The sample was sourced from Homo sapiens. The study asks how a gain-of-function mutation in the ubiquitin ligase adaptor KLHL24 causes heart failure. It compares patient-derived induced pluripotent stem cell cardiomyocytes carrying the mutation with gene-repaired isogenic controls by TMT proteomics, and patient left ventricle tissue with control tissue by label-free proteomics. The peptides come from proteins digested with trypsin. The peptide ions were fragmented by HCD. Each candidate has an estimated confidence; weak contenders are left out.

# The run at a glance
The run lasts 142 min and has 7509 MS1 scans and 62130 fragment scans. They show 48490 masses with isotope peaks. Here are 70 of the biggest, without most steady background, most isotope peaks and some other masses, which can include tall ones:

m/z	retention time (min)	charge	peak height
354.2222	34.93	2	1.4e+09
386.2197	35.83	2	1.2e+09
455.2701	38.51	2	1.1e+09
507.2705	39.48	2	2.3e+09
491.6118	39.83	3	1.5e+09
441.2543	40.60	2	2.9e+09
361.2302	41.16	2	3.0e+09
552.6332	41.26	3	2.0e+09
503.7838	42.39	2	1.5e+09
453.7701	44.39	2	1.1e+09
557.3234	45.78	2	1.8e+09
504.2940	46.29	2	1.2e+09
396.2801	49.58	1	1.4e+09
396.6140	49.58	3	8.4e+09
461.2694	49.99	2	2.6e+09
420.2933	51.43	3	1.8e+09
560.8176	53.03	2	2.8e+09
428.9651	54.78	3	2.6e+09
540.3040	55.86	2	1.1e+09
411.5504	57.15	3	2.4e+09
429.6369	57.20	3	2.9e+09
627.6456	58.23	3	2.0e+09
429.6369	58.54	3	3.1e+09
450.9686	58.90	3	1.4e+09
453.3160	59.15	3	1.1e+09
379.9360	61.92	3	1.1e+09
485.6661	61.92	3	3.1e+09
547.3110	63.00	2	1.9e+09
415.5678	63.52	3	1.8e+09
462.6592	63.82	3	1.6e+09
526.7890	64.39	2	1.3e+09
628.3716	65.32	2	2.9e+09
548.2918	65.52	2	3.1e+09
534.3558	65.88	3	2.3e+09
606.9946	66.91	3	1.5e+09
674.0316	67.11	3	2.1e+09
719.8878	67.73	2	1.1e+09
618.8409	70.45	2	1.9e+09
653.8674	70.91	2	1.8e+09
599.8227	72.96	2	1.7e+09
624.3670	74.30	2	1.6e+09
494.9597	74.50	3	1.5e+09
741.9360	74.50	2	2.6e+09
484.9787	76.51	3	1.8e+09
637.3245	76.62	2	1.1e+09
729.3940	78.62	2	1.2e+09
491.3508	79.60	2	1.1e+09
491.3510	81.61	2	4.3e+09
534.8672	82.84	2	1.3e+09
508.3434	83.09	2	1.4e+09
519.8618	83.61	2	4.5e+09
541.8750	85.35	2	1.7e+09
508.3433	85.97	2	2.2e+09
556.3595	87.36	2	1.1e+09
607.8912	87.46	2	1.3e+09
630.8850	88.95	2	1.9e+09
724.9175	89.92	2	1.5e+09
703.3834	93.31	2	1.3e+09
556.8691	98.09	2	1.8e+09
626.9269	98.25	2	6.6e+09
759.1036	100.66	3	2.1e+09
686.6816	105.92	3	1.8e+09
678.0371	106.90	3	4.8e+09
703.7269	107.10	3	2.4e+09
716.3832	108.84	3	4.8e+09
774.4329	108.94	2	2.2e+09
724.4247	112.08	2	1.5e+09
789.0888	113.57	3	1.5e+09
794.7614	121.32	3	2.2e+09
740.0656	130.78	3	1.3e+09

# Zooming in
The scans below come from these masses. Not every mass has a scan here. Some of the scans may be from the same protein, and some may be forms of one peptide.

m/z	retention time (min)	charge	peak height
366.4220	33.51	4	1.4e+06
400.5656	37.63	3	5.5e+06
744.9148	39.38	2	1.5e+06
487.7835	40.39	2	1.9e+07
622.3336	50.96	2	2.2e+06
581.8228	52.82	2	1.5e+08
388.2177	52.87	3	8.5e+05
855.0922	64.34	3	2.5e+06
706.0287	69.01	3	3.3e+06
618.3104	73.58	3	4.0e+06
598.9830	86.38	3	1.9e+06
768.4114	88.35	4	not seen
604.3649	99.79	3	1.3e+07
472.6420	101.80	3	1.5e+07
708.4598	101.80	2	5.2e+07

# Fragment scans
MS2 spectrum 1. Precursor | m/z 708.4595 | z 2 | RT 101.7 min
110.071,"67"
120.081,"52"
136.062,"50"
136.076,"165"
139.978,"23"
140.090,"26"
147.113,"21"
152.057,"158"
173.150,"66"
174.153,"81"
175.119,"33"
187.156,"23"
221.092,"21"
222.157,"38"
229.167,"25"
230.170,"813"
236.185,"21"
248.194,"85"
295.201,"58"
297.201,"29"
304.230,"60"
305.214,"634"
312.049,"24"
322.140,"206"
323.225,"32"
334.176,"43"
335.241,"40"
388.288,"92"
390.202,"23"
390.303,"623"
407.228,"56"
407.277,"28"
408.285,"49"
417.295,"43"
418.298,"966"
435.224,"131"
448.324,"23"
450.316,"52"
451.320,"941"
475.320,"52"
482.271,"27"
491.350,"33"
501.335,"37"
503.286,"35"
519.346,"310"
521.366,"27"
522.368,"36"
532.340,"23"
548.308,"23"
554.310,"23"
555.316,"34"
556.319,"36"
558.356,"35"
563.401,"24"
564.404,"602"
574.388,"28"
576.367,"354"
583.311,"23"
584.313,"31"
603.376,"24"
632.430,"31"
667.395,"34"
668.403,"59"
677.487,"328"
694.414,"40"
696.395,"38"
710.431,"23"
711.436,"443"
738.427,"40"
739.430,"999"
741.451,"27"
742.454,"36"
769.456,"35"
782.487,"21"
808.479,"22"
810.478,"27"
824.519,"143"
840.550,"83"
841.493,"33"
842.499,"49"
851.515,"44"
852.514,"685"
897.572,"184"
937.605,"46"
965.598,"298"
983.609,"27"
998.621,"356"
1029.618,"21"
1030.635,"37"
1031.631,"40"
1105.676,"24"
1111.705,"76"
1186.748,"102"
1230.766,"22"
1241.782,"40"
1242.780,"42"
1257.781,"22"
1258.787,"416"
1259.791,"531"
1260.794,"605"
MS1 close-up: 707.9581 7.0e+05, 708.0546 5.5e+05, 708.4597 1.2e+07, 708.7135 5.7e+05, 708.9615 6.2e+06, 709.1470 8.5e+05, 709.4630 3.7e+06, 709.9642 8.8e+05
Leading candidate: (tmtpro)-ITGYIIK(tmtpro) (0.99)
Source protein: Fibronectin (FN1, P02751)
Ion assignments: 451.320 [y1]; 564.404 [y2]; 677.487 [y3]; 840.550 [y4]; 897.572 [y5]; 998.621 [y6]; 418.298 [b1]; 519.346 [b2]; 576.367 [b3]; 739.430 [b4]; 852.514 [b5]; 965.598 [b6]; 501.335 [b2-H2O]; 558.356 [b3-H2O]; 390.303 [a1]; 491.350 [a2]; 711.436 [a4]; 824.519 [a5]; 937.605 [a6]; 221.092 [GY internal]; 322.140 [TGY internal]; 334.176 [GYI internal]; 435.224 [TGYI internal]; 136.076 [imm Y]; 305.214 [tag ion]

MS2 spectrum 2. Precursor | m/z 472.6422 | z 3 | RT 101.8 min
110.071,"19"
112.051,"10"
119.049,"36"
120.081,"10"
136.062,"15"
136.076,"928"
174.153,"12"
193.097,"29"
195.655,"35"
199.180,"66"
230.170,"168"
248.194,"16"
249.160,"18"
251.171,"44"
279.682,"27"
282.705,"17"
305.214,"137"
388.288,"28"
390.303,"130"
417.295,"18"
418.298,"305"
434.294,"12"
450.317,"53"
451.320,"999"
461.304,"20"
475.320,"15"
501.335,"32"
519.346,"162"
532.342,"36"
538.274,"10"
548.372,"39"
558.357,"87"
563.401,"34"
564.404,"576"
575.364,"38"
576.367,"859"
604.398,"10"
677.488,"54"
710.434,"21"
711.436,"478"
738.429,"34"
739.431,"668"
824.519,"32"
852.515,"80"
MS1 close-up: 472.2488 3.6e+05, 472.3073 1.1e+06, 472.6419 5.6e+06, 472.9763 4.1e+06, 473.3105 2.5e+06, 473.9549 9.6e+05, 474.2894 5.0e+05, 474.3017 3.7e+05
Same neutral mass as scan 1, in a different charge state and at about the same time. The peaks in common include that scan's b1, b2, b3, b4, b5, y1, y2 and y3.
Leading candidate: (tmtpro)-ITGYIIK(tmtpro) (0.95)
Source protein: Fibronectin (FN1, P02751)
Ion assignments: 451.320 [y1]; 564.404 [y2]; 282.705 [y2^2+]; 677.488 [y3]; 418.298 [b1]; 519.346 [b2]; 576.367 [b3]; 739.431 [b4]; 852.515 [b5]; 434.294 [y1-NH3]; 501.335 [b2-H2O]; 558.357 [b3-H2O]; 390.303 [a1]; 548.372 [a3]; 711.436 [a4]; 824.519 [a5]; 136.076 [imm Y]; 305.214 [tag ion]

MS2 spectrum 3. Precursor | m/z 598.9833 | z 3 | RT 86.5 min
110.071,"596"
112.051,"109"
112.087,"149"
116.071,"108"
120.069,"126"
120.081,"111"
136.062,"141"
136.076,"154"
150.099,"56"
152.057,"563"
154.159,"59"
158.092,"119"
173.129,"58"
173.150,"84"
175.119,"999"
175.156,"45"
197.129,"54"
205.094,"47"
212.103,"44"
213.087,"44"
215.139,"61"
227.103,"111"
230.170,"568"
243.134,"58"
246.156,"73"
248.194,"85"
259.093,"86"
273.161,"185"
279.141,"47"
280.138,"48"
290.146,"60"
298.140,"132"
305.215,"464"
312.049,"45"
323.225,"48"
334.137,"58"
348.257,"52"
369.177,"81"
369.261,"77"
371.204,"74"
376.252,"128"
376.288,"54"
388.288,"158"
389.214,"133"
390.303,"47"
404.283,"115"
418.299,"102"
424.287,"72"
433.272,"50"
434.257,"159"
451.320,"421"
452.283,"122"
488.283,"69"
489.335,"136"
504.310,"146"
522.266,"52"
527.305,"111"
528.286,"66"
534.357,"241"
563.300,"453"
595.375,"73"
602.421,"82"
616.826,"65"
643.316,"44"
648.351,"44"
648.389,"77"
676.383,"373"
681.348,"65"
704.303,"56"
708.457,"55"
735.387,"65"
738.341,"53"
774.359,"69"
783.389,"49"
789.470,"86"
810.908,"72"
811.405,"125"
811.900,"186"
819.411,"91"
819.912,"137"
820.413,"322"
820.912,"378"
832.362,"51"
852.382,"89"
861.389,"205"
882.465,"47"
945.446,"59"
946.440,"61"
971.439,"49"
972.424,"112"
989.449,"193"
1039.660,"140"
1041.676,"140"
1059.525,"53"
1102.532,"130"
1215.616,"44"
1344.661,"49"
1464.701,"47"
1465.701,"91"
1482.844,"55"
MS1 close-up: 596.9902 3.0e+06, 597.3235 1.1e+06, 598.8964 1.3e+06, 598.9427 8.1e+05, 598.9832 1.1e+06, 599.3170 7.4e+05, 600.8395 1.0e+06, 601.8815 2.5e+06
Leading candidate: (tmtpro)-EELIQSMDRVDR (0.99)
Source protein: Nuclear receptor corepressor 1 (NCOR1, O75376)
Ion assignments: 175.119 [y1]; 290.146 [y2]; 389.214 [y3]; 273.161 [y4^2+]; 616.826 [y10^2+]; 681.348 [y11^2+]; 434.257 [b1]; 563.300 [b2]; 676.383 [b3]; 789.470 [b4]; 810.908 [b11^2+]; 158.092 [y1-NH3]; 371.204 [y3-H2O]; 527.305 [y4-H2O]; 528.286 [y4-NH3]; 643.316 [y5-NH3]; 774.359 [y6-NH3]; 861.389 [y7-NH3]; 989.449 [y8-NH3]; 1102.532 [y9-NH3]; 1215.616 [y10-NH3]; 1344.661 [y11-NH3]; 648.389 [a3]; 112.087 [imm R-NH3]; 305.215 [tag ion]; 811.405 [b11^2+ 13C]; 811.900 [b11^2+ 13C2]

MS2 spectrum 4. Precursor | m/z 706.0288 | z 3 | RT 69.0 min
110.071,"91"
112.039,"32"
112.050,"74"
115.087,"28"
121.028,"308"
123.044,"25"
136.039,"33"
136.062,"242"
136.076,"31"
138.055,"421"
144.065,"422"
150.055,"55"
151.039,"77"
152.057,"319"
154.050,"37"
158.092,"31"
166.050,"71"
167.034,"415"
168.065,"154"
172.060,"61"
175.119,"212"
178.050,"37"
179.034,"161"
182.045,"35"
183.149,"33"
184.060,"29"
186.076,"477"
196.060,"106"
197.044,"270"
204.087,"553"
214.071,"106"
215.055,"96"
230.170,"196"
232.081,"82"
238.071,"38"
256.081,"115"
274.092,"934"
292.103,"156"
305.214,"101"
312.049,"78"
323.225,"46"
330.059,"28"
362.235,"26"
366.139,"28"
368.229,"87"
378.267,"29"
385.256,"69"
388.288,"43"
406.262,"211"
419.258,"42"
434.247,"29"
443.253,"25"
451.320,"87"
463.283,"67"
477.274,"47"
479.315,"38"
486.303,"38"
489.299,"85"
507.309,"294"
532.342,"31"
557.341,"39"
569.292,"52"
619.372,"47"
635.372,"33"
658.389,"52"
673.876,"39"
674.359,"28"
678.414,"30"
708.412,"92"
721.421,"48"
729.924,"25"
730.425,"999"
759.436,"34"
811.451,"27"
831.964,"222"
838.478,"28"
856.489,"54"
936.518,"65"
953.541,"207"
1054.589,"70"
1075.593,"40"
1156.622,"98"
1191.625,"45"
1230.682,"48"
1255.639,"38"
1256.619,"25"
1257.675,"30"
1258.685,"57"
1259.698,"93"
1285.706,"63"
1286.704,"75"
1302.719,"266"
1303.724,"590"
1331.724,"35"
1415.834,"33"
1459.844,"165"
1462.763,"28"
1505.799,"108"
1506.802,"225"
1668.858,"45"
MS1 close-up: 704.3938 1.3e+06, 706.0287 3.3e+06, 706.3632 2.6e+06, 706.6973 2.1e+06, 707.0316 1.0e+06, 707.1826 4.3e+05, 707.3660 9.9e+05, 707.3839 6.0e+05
Leading candidate: (tmtpro)-TTPPTTATPIR with O-linked sugar of composition HexNAc1Hex1NeuAc1 (+656.228 Da); the site is not settled (0.90)
Source protein: Fibronectin (FN1, P02751)
Ion assignments: 175.119 [y1]; 385.256 [y3]; 486.303 [y4]; 557.341 [y5]; 658.389 [y6]; 759.436 [y7]; 856.489 [y8]; 953.541 [y9]; 477.274 [y9^2+]; 1054.589 [y10]; 406.262 [b1]; 507.309 [b2]; 1075.593 [b8]; 158.092 [y1-NH3]; 368.229 [y3-NH3]; 838.478 [y8-H2O]; 936.518 [y9-NH3]; 489.299 [b2-H2O]; 378.267 [a1]; 479.315 [a2]; 138.055 [ox HexNAc fragment]; 144.065 [ox HexNAc fragment]; 168.065 [ox HexNAc-2H2O]; 186.076 [ox HexNAc-H2O]; 204.087 [ox HexNAc]; 274.092 [ox NeuAc-H2O]; 292.103 [ox NeuAc]; 366.139 [ox HexHexNAc]; 730.425 [Y0^2+]; 831.964 [Y1^2+]; 1459.844 [Y0]; 569.292 [PPTTAT internal]; 305.214 [tag ion]

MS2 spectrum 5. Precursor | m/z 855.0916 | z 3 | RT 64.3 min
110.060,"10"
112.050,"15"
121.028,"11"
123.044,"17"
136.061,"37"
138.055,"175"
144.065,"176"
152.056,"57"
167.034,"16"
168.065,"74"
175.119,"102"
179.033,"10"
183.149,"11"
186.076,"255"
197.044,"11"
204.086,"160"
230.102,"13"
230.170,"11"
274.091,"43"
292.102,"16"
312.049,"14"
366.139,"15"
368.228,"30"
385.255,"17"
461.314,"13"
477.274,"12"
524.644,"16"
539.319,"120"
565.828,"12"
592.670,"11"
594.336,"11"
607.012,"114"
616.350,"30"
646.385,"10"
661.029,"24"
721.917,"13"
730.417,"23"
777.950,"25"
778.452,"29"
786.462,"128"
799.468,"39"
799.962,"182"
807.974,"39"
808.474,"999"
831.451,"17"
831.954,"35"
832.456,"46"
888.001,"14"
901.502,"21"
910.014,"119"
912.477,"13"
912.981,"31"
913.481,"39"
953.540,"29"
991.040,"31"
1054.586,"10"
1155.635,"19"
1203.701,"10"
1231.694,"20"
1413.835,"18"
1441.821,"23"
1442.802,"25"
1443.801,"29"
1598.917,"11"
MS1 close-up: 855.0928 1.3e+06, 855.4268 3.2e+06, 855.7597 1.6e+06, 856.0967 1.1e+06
Leading candidate: (tmtpro)-RTTPPTTATPIR, carrying O-linked sugar of composition HexNAc1Hex1NeuAc2 (+947.323 Da) at an undetermined site (0.90)
Source protein: Fibronectin (FN1, P02751)
Ion assignments: 175.119 [y1]; 385.255 [y3]; 953.540 [y9]; 477.274 [y9^2+]; 1054.586 [y10]; 1155.635 [y11]; 461.314 [b1]; 565.828 [b8^2+]; 1231.694 [b9]; 616.350 [b9^2+]; 1441.821 [b11]; 368.228 [y3-NH3]; 646.385 [b3-NH3]; 1203.701 [a9]; 1413.835 [a11]; 138.055 [ox HexNAc fragment]; 144.065 [ox HexNAc fragment]; 168.065 [ox HexNAc-2H2O]; 186.076 [ox HexNAc-H2O]; 204.086 [ox HexNAc]; 274.091 [ox NeuAc-H2O]; 292.102 [ox NeuAc]; 366.139 [ox HexHexNAc]; 539.319 [Y0^3+]; 607.012 [Y1^3+]; 808.474 [Y0^2+]; 910.014 [Y1^2+]

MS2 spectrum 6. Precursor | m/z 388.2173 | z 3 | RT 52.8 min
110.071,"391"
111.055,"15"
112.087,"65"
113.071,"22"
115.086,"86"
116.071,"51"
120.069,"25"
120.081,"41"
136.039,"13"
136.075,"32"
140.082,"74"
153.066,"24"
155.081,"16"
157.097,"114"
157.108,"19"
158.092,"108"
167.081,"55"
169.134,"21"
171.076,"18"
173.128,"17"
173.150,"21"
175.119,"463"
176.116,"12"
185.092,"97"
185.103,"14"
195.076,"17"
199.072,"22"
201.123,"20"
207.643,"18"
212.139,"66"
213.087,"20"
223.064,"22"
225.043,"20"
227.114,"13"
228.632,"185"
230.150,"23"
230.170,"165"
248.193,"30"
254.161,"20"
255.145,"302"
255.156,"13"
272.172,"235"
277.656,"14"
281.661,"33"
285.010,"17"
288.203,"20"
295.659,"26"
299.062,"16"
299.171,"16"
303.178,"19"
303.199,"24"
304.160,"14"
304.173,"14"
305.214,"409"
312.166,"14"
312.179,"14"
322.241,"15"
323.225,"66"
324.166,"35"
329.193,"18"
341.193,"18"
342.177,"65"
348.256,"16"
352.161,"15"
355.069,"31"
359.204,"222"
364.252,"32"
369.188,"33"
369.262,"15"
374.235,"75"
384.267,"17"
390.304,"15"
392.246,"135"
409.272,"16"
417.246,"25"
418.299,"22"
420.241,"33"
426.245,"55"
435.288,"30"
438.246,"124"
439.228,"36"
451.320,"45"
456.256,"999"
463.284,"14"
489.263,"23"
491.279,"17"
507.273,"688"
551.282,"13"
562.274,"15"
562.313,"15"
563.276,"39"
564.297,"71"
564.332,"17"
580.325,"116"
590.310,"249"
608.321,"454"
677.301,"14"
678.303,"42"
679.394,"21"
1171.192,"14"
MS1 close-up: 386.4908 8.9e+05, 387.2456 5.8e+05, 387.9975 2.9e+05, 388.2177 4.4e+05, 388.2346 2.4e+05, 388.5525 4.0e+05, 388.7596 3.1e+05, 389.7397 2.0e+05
Leading candidate: (tmtpro)-SDTVPSPR (0.99)
Source protein: Fibronectin (FN1, P02751)
Ion assignments: 175.119 [y1]; 272.172 [y2]; 359.204 [y3]; 456.256 [y4]; 228.632 [y4^2+]; 392.246 [b1]; 507.273 [b2]; 608.321 [b3]; 157.108 [y1-H2O]; 158.092 [y1-NH3]; 254.161 [y2-H2O]; 255.145 [y2-NH3]; 341.193 [y3-H2O]; 342.177 [y3-NH3]; 438.246 [y4-H2O]; 439.228 [y4-NH3]; 489.263 [b2-H2O]; 590.310 [b3-H2O]; 364.252 [a1]; 580.325 [a3]; 157.097 [PS-CO internal]; 167.081 [PS-H2O internal]; 173.128 [TV-CO internal]; 185.092 [PS internal]; 201.123 [TV internal]; 112.087 [imm R-NH3]; 305.214 [tag ion]

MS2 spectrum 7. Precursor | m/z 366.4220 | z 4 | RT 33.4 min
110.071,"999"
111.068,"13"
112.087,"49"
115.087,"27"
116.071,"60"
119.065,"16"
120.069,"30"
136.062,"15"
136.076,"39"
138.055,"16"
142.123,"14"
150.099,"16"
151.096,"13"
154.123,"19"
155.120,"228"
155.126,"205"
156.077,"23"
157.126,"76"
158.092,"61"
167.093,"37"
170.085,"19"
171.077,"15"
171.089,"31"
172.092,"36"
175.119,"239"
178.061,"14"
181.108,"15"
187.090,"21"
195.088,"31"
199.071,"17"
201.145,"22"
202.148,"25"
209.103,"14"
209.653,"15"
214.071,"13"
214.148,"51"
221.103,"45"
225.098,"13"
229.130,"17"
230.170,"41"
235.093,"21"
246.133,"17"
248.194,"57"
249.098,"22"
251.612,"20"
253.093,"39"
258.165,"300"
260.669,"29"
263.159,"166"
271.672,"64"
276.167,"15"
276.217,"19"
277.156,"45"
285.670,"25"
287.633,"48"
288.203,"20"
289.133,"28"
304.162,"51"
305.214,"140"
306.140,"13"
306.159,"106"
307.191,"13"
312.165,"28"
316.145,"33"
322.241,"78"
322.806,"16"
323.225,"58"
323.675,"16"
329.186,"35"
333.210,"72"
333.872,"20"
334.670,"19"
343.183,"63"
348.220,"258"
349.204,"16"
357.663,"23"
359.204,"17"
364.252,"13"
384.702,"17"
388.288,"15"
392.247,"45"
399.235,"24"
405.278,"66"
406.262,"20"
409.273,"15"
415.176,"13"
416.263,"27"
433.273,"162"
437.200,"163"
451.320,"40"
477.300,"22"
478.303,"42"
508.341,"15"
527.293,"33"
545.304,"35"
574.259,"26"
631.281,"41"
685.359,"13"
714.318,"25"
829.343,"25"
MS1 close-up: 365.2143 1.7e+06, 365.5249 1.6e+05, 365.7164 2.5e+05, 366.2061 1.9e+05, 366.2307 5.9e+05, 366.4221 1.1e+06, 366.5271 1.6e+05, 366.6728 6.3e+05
Leading candidate: (tmtpro)-QHDM(ox)GHMMR (0.99)
Source protein: Fibronectin (FN1, P02751)
Ion assignments: 175.119 [y1]; 306.159 [y2]; 437.200 [y3]; 574.259 [y4]; 287.633 [y4^2+]; 631.281 [y5]; 316.145 [y5^2+]; 433.273 [b1]; 285.670 [b2^2+]; 685.359 [b3]; 343.183 [b3^2+]; 158.092 [y1-NH3]; 289.133 [y2-NH3]; 714.318 [y6-CH4SO]; 829.343 [y7-CH4SO]; 277.156 [b2-NH3^2+]; 334.670 [b3-NH3^2+]; 405.278 [a1]; 110.071 [imm H]; 112.087 [imm R-NH3]; 305.214 [tag ion]

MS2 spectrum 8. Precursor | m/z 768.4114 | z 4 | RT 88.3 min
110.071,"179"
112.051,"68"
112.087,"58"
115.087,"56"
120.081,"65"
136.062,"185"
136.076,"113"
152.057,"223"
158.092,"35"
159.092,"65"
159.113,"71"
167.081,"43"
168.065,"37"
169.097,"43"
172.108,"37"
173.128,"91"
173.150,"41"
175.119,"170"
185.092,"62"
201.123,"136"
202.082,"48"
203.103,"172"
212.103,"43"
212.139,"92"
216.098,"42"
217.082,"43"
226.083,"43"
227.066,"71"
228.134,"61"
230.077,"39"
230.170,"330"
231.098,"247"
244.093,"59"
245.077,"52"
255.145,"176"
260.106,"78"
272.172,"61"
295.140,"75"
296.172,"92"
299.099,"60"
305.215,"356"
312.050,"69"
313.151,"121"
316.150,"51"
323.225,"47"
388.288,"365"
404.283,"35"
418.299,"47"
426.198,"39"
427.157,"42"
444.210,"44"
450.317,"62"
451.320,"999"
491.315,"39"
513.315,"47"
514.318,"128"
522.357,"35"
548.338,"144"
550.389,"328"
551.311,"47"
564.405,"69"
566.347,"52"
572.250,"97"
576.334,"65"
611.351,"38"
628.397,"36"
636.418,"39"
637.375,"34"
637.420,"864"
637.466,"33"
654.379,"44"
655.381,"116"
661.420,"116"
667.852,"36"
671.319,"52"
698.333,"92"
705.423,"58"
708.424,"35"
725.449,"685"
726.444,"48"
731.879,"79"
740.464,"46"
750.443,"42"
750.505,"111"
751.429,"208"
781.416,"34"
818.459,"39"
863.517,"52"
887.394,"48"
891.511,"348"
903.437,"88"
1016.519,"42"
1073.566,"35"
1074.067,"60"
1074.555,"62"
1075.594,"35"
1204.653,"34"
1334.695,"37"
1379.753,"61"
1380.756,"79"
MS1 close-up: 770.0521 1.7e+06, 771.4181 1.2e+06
Leading candidate: TEIDK(tmtpro)PSQMQVTDVQDNSISVK(tmtpro) (0.90)
Source protein: Fibronectin (FN1, P02751)
Ion assignments: 451.320 [y1]; 550.389 [y2]; 637.420 [y3]; 750.505 [y4]; 231.098 [b2]; 891.511 [b5]; 1075.594 [b7]; 1334.695 [b9]; 667.852 [b9^2+]; 731.879 [b10^2+]; 781.416 [b11^2+]; 203.103 [a2]; 863.517 [a5]; 295.140 [PSQ-H2O internal]; 313.151 [PSQ internal]; 316.150 [VTD internal]; 444.210 [QVTD internal]; 572.250 [PSQMQ internal]; 661.420 [IDK(tmtpro) internal]; 671.319 [PSQMQV internal]; 305.215 [tag ion]

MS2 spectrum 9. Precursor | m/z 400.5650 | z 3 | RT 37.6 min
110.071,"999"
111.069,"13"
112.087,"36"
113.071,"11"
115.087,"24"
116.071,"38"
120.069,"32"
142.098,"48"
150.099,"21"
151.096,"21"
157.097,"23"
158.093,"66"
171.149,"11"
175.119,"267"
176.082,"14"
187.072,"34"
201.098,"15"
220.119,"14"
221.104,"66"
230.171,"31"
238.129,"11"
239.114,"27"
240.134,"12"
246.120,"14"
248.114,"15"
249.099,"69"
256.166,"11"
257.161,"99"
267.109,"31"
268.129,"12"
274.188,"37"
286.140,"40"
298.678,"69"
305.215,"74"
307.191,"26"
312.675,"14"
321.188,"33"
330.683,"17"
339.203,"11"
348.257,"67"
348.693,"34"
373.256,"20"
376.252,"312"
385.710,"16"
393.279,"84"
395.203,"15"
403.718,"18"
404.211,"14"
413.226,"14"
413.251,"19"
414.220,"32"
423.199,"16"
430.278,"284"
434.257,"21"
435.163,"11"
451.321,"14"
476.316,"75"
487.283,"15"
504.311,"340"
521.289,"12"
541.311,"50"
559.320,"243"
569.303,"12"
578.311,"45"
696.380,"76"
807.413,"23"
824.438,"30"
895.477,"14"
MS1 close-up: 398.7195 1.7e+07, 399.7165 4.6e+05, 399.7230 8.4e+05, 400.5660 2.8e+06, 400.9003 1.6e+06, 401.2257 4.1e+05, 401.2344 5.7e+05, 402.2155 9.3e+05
Leading candidate: (tmtpro)-AQHEGVVR (0.99)
Source protein: Nuclear receptor corepressor 1 (NCOR1, O75376)
Ion assignments: 175.119 [y1]; 274.188 [y2]; 373.256 [y3]; 430.278 [y4]; 559.320 [y5]; 696.380 [y6]; 348.693 [y6^2+]; 824.438 [y7]; 376.252 [b1]; 504.311 [b2]; 321.188 [b3^2+]; 385.710 [b4^2+]; 414.220 [b5^2+]; 158.093 [y1-NH3]; 257.161 [y2-NH3]; 413.251 [y4-NH3]; 541.311 [y5-H2O]; 807.413 [y7-NH3]; 403.718 [y7-H2O^2+]; 404.211 [y7-NH3^2+]; 487.283 [b2-NH3]; 312.675 [b3-NH3^2+]; 348.257 [a1]; 476.316 [a2]; 157.097 [GV internal]; 187.072 [EG internal]; 239.114 [HE-CO internal]; 249.099 [HE-H2O internal]; 256.166 [GVV internal]; 267.109 [HE internal]; 268.129 [EGV-H2O internal]; 286.140 [EGV internal]; 423.199 [HEGV internal]; 110.071 [imm H]; 112.087 [imm R-NH3]; 305.215 [tag ion]

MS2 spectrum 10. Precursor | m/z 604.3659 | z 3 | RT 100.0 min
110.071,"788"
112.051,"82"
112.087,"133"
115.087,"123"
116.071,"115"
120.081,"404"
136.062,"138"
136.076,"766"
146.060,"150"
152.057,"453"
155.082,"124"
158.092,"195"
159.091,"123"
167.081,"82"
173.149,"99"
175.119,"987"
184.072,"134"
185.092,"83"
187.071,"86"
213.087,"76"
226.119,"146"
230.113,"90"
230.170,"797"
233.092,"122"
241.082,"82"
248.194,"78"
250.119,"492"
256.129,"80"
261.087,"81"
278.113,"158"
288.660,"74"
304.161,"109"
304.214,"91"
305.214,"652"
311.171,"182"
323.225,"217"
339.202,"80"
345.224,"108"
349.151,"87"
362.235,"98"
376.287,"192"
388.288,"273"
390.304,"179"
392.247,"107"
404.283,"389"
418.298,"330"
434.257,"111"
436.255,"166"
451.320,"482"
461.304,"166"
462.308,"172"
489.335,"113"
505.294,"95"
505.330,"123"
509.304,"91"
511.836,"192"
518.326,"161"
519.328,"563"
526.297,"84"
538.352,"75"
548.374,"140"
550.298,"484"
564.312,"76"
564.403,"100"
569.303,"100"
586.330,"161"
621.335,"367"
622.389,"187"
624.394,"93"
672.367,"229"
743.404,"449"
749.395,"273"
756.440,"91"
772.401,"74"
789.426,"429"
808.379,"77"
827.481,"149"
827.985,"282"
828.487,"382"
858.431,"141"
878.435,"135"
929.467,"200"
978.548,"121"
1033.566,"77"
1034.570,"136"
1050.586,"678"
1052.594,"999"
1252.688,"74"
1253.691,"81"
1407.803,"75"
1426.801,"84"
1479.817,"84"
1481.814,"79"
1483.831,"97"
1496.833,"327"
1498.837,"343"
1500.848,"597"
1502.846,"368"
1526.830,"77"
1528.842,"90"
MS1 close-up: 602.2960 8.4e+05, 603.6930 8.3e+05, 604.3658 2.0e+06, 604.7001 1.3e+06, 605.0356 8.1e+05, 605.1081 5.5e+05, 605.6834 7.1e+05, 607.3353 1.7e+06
Leading candidate: (tmtpro)-VWK(tmtpro)PQLFER (0.99)
Source protein: Large ribosomal subunit protein bL28m (MRPL28, Q13084)
Ion assignments: 175.119 [y1]; 304.161 [y2]; 226.119 [y3^2+]; 564.312 [y4]; 789.426 [y6]; 1407.803 [y8]; 404.283 [b1]; 511.836 [b3^2+]; 624.394 [b5^2+]; 158.092 [y1-NH3]; 772.401 [y6-NH3]; 376.287 [a1]; 112.087 [imm R-NH3]; 120.081 [imm F]; 159.091 [imm W]; 305.214 [tag ion]

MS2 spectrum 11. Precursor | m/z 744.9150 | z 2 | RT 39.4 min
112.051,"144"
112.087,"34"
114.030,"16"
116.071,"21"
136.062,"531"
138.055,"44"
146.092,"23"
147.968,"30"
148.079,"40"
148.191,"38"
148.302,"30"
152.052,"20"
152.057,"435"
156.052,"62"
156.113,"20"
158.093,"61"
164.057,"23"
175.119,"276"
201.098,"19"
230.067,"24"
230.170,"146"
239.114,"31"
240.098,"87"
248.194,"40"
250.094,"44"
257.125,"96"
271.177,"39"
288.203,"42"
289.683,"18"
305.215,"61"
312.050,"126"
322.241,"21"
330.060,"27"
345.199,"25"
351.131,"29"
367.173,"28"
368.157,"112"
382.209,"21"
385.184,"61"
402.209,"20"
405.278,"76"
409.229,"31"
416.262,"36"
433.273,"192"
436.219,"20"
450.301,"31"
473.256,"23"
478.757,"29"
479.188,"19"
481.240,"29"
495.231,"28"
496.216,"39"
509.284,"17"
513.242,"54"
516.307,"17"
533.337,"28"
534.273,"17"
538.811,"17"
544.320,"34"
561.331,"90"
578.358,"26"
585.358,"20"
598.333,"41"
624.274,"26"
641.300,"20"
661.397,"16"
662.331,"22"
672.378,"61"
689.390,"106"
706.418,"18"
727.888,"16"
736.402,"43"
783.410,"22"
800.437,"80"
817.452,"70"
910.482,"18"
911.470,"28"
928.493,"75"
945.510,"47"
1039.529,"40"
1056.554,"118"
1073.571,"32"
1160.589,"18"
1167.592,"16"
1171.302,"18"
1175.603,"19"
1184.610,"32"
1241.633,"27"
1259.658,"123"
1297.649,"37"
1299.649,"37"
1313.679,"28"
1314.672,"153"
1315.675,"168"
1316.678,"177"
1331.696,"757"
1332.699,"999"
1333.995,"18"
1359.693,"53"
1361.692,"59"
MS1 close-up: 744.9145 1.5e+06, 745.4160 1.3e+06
Leading candidate: (tmtpro)-QQQQQQQLR (0.99)
Source protein: Nuclear receptor corepressor 1 (NCOR1, O75376) (or a close relative)
Ion assignments: 175.119 [y1]; 288.203 [y2]; 416.262 [y3]; 544.320 [y4]; 672.378 [y5]; 800.437 [y6]; 928.493 [y7]; 1056.554 [y8]; 433.273 [b1]; 561.331 [b2]; 689.390 [b3]; 817.452 [b4]; 945.510 [b5]; 1073.571 [b6]; 158.093 [y1-NH3]; 271.177 [y2-NH3]; 783.410 [y6-NH3]; 911.470 [y7-NH3]; 1039.529 [y8-NH3]; 405.278 [a1]; 533.337 [a2]; 661.397 [a3]; 736.402 [precursor-NH3^2+]; 385.184 [QQQ internal]; 513.242 [QQQQ internal]; 112.087 [imm R-NH3]; 305.215 [tag ion]

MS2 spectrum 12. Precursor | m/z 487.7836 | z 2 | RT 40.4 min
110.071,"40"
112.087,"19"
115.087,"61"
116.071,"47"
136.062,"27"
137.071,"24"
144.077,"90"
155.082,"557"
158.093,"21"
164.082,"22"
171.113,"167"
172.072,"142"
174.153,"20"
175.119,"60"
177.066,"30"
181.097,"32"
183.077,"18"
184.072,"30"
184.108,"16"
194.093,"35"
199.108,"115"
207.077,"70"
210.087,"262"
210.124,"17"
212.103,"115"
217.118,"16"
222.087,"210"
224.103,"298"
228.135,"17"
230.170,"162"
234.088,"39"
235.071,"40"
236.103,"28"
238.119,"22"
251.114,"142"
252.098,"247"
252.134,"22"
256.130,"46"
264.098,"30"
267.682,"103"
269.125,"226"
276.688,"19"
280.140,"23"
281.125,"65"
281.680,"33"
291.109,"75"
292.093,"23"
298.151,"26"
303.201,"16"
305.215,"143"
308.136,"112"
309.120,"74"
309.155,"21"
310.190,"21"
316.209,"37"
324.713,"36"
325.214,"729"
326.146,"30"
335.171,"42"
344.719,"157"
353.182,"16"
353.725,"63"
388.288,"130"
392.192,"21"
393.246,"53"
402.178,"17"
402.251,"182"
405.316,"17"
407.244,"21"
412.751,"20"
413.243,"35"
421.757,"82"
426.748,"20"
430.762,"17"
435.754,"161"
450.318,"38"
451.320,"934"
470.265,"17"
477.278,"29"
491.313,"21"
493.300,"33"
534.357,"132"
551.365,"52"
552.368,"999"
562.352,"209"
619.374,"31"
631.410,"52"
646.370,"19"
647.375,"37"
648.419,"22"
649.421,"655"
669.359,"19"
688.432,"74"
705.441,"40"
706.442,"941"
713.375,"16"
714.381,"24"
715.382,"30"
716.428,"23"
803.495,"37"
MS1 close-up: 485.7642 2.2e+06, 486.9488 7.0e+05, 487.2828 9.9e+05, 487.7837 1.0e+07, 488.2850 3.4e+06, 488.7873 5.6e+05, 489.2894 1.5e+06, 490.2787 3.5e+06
Leading candidate: NGPGPTK(tmtpro) (0.99)
Source protein: Fibronectin (FN1, P02751)
Ion assignments: 451.320 [y1]; 552.368 [y2]; 649.421 [y3]; 706.442 [y4]; 353.725 [y4^2+]; 803.495 [y5]; 402.251 [y5^2+]; 430.762 [y6^2+]; 172.072 [b2]; 269.125 [b3]; 326.146 [b4]; 534.357 [y2-H2O]; 631.410 [y3-H2O]; 688.432 [y4-H2O]; 344.719 [y4-H2O^2+]; 393.246 [y5-H2O^2+]; 421.757 [y6-H2O^2+]; 251.114 [b3-H2O]; 252.098 [b3-NH3]; 308.136 [b4-H2O]; 309.120 [b4-NH3]; 144.077 [a2]; 298.151 [a4]; 155.082 [GP internal]; 171.113 [PT-CO internal]; 181.097 [PT-H2O internal]; 199.108 [PT internal]; 212.103 [GPG internal]; 238.119 [GPT-H2O internal]; 252.134 [PGP internal]; 256.130 [GPT internal]; 309.155 [GPGP internal]; 353.182 [PGPT internal]; 305.215 [tag ion]

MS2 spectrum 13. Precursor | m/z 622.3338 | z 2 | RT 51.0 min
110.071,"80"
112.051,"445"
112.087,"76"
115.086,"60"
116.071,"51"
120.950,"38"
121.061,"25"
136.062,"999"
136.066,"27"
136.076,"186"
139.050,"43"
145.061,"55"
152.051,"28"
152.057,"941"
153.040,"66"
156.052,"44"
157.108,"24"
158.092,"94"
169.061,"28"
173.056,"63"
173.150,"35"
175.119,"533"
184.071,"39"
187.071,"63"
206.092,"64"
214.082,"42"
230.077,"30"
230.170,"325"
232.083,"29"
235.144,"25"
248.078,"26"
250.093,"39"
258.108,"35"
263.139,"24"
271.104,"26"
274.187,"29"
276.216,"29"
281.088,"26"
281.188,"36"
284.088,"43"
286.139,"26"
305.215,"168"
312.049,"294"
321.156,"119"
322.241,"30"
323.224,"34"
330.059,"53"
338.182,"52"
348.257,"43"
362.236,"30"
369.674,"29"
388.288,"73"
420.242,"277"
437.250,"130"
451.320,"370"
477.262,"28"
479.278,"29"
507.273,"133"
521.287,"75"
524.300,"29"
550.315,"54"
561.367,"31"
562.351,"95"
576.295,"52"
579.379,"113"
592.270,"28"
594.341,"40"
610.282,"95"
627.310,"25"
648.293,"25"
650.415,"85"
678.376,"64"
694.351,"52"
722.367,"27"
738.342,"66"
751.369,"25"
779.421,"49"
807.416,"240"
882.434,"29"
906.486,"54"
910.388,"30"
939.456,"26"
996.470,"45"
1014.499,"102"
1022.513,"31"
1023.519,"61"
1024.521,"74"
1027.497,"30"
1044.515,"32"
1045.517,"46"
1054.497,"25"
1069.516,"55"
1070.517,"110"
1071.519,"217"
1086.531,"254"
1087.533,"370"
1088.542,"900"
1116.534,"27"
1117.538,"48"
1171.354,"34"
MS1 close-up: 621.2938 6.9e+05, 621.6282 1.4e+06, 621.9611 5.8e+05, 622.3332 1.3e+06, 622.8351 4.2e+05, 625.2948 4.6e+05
Leading candidate: (tmtpro)-GSTAGEVYR (0.99)
Source protein: Nuclear receptor corepressor 1 (NCOR1, O75376)
Ion assignments: 175.119 [y1]; 338.182 [y2]; 437.250 [y3]; 694.351 [y6]; 882.434 [y8]; 362.236 [b1]; 550.315 [b3]; 678.376 [b5]; 807.416 [b6]; 906.486 [b7]; 157.108 [y1-H2O]; 158.092 [y1-NH3]; 321.156 [y2-NH3]; 779.421 [a6]; 112.087 [imm R-NH3]; 136.076 [imm Y]; 305.215 [tag ion]

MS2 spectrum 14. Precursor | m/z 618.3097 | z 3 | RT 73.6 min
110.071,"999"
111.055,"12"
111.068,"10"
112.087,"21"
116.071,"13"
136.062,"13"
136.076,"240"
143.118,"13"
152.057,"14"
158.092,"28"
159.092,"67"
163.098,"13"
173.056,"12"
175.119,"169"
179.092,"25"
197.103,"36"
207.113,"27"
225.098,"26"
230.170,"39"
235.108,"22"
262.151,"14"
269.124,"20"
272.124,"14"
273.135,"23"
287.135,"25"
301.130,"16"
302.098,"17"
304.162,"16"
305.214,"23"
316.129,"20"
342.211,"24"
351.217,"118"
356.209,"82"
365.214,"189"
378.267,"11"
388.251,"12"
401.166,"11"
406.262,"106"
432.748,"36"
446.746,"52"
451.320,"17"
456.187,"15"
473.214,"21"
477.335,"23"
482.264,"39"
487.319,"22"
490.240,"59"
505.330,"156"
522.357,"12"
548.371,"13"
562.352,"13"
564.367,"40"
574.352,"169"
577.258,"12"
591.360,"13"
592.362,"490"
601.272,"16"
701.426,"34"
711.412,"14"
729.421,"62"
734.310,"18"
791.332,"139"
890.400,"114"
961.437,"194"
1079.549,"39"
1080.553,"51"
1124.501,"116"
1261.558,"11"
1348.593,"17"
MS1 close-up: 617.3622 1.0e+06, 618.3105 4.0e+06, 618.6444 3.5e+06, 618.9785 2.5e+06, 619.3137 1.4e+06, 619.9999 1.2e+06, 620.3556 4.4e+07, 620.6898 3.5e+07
Leading candidate: (tmtpro)-TVSHYAVGDEWER (0.99)
Source protein: Fibronectin (FN1, P02751)
Ion assignments: 175.119 [y1]; 304.162 [y2]; 490.240 [y3]; 734.310 [y5]; 791.332 [y6]; 890.400 [y7]; 961.437 [y8]; 1124.501 [y9]; 1261.558 [y10]; 1348.593 [y11]; 406.262 [b1]; 505.330 [b2]; 592.362 [b3]; 729.421 [b4]; 365.214 [b4^2+]; 446.746 [b5^2+]; 482.264 [b6^2+]; 158.092 [y1-NH3]; 287.135 [y2-NH3]; 473.214 [y3-NH3]; 601.272 [y4-H2O]; 487.319 [b2-H2O]; 574.352 [b3-H2O]; 711.412 [b4-H2O]; 356.209 [b4-H2O^2+]; 378.267 [a1]; 477.335 [a2]; 564.367 [a3]; 701.426 [a4]; 173.056 [GD internal]; 197.103 [SH-CO internal]; 207.113 [YA-CO internal]; 225.098 [SH internal]; 235.108 [YA internal]; 272.124 [VGD internal]; 273.135 [HY-CO internal]; 301.130 [HY internal]; 302.098 [GDE internal]; 316.129 [EW internal]; 401.166 [VGDE internal]; 110.071 [imm H]; 112.087 [imm R-NH3]; 136.076 [imm Y]; 159.092 [imm W]; 305.214 [tag ion]

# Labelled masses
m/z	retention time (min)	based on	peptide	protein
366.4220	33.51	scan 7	(tmtpro)-QHDM(ox)GHMMR	FN1
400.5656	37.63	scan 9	(tmtpro)-AQHEGVVR	NCOR1
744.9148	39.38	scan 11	(tmtpro)-QQQQQQQLR	NCOR1 (or a close relative)
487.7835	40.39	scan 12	NGPGPTK(tmtpro)	FN1
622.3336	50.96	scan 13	(tmtpro)-GSTAGEVYR	NCOR1
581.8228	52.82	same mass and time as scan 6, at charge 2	(tmtpro)-SDTVPSPR	FN1
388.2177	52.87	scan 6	(tmtpro)-SDTVPSPR	FN1
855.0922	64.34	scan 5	(tmtpro)-RTTPPTTATPIR and O-linked sugar of composition HexNAc1Hex1NeuAc2 (+947.323 Da), position not fixed by the fragments	FN1
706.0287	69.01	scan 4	(tmtpro)-TTPPTTATPIR with O-linked sugar of composition HexNAc1Hex1NeuAc1 (+656.228 Da); the site is not settled	FN1
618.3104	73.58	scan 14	(tmtpro)-TVSHYAVGDEWER	FN1
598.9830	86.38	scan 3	(tmtpro)-EELIQSMDRVDR	NCOR1
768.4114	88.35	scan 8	TEIDK(tmtpro)PSQMQVTDVQDNSISVK(tmtpro)	FN1
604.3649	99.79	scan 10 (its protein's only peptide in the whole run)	(tmtpro)-VWK(tmtpro)PQLFER	MRPL28 (rests on one peptide)
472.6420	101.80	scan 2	(tmtpro)-ITGYIIK(tmtpro)	FN1
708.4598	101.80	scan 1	(tmtpro)-ITGYIIK(tmtpro)	FN1

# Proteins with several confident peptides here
- Scans 1, 2, 4, 5, 6, 7, 8, 12 and 14: 8 peptides of Fibronectin (FN1, P02751). These scans cover residues 487-495, 904-911, 1631-1652, 1671-1677, 2021-2027, 2150-2161 and 2302-2314 of its 2477 residues.
- Scans 3, 9, 11 and 13: 4 peptides of Nuclear receptor corepressor 1 (NCOR1, O75376). These scans cover residues 58-66, 179-190, 1126-1133 and 1553-1561 of its 2440 residues. 1 of the peptides could also come from a close relative.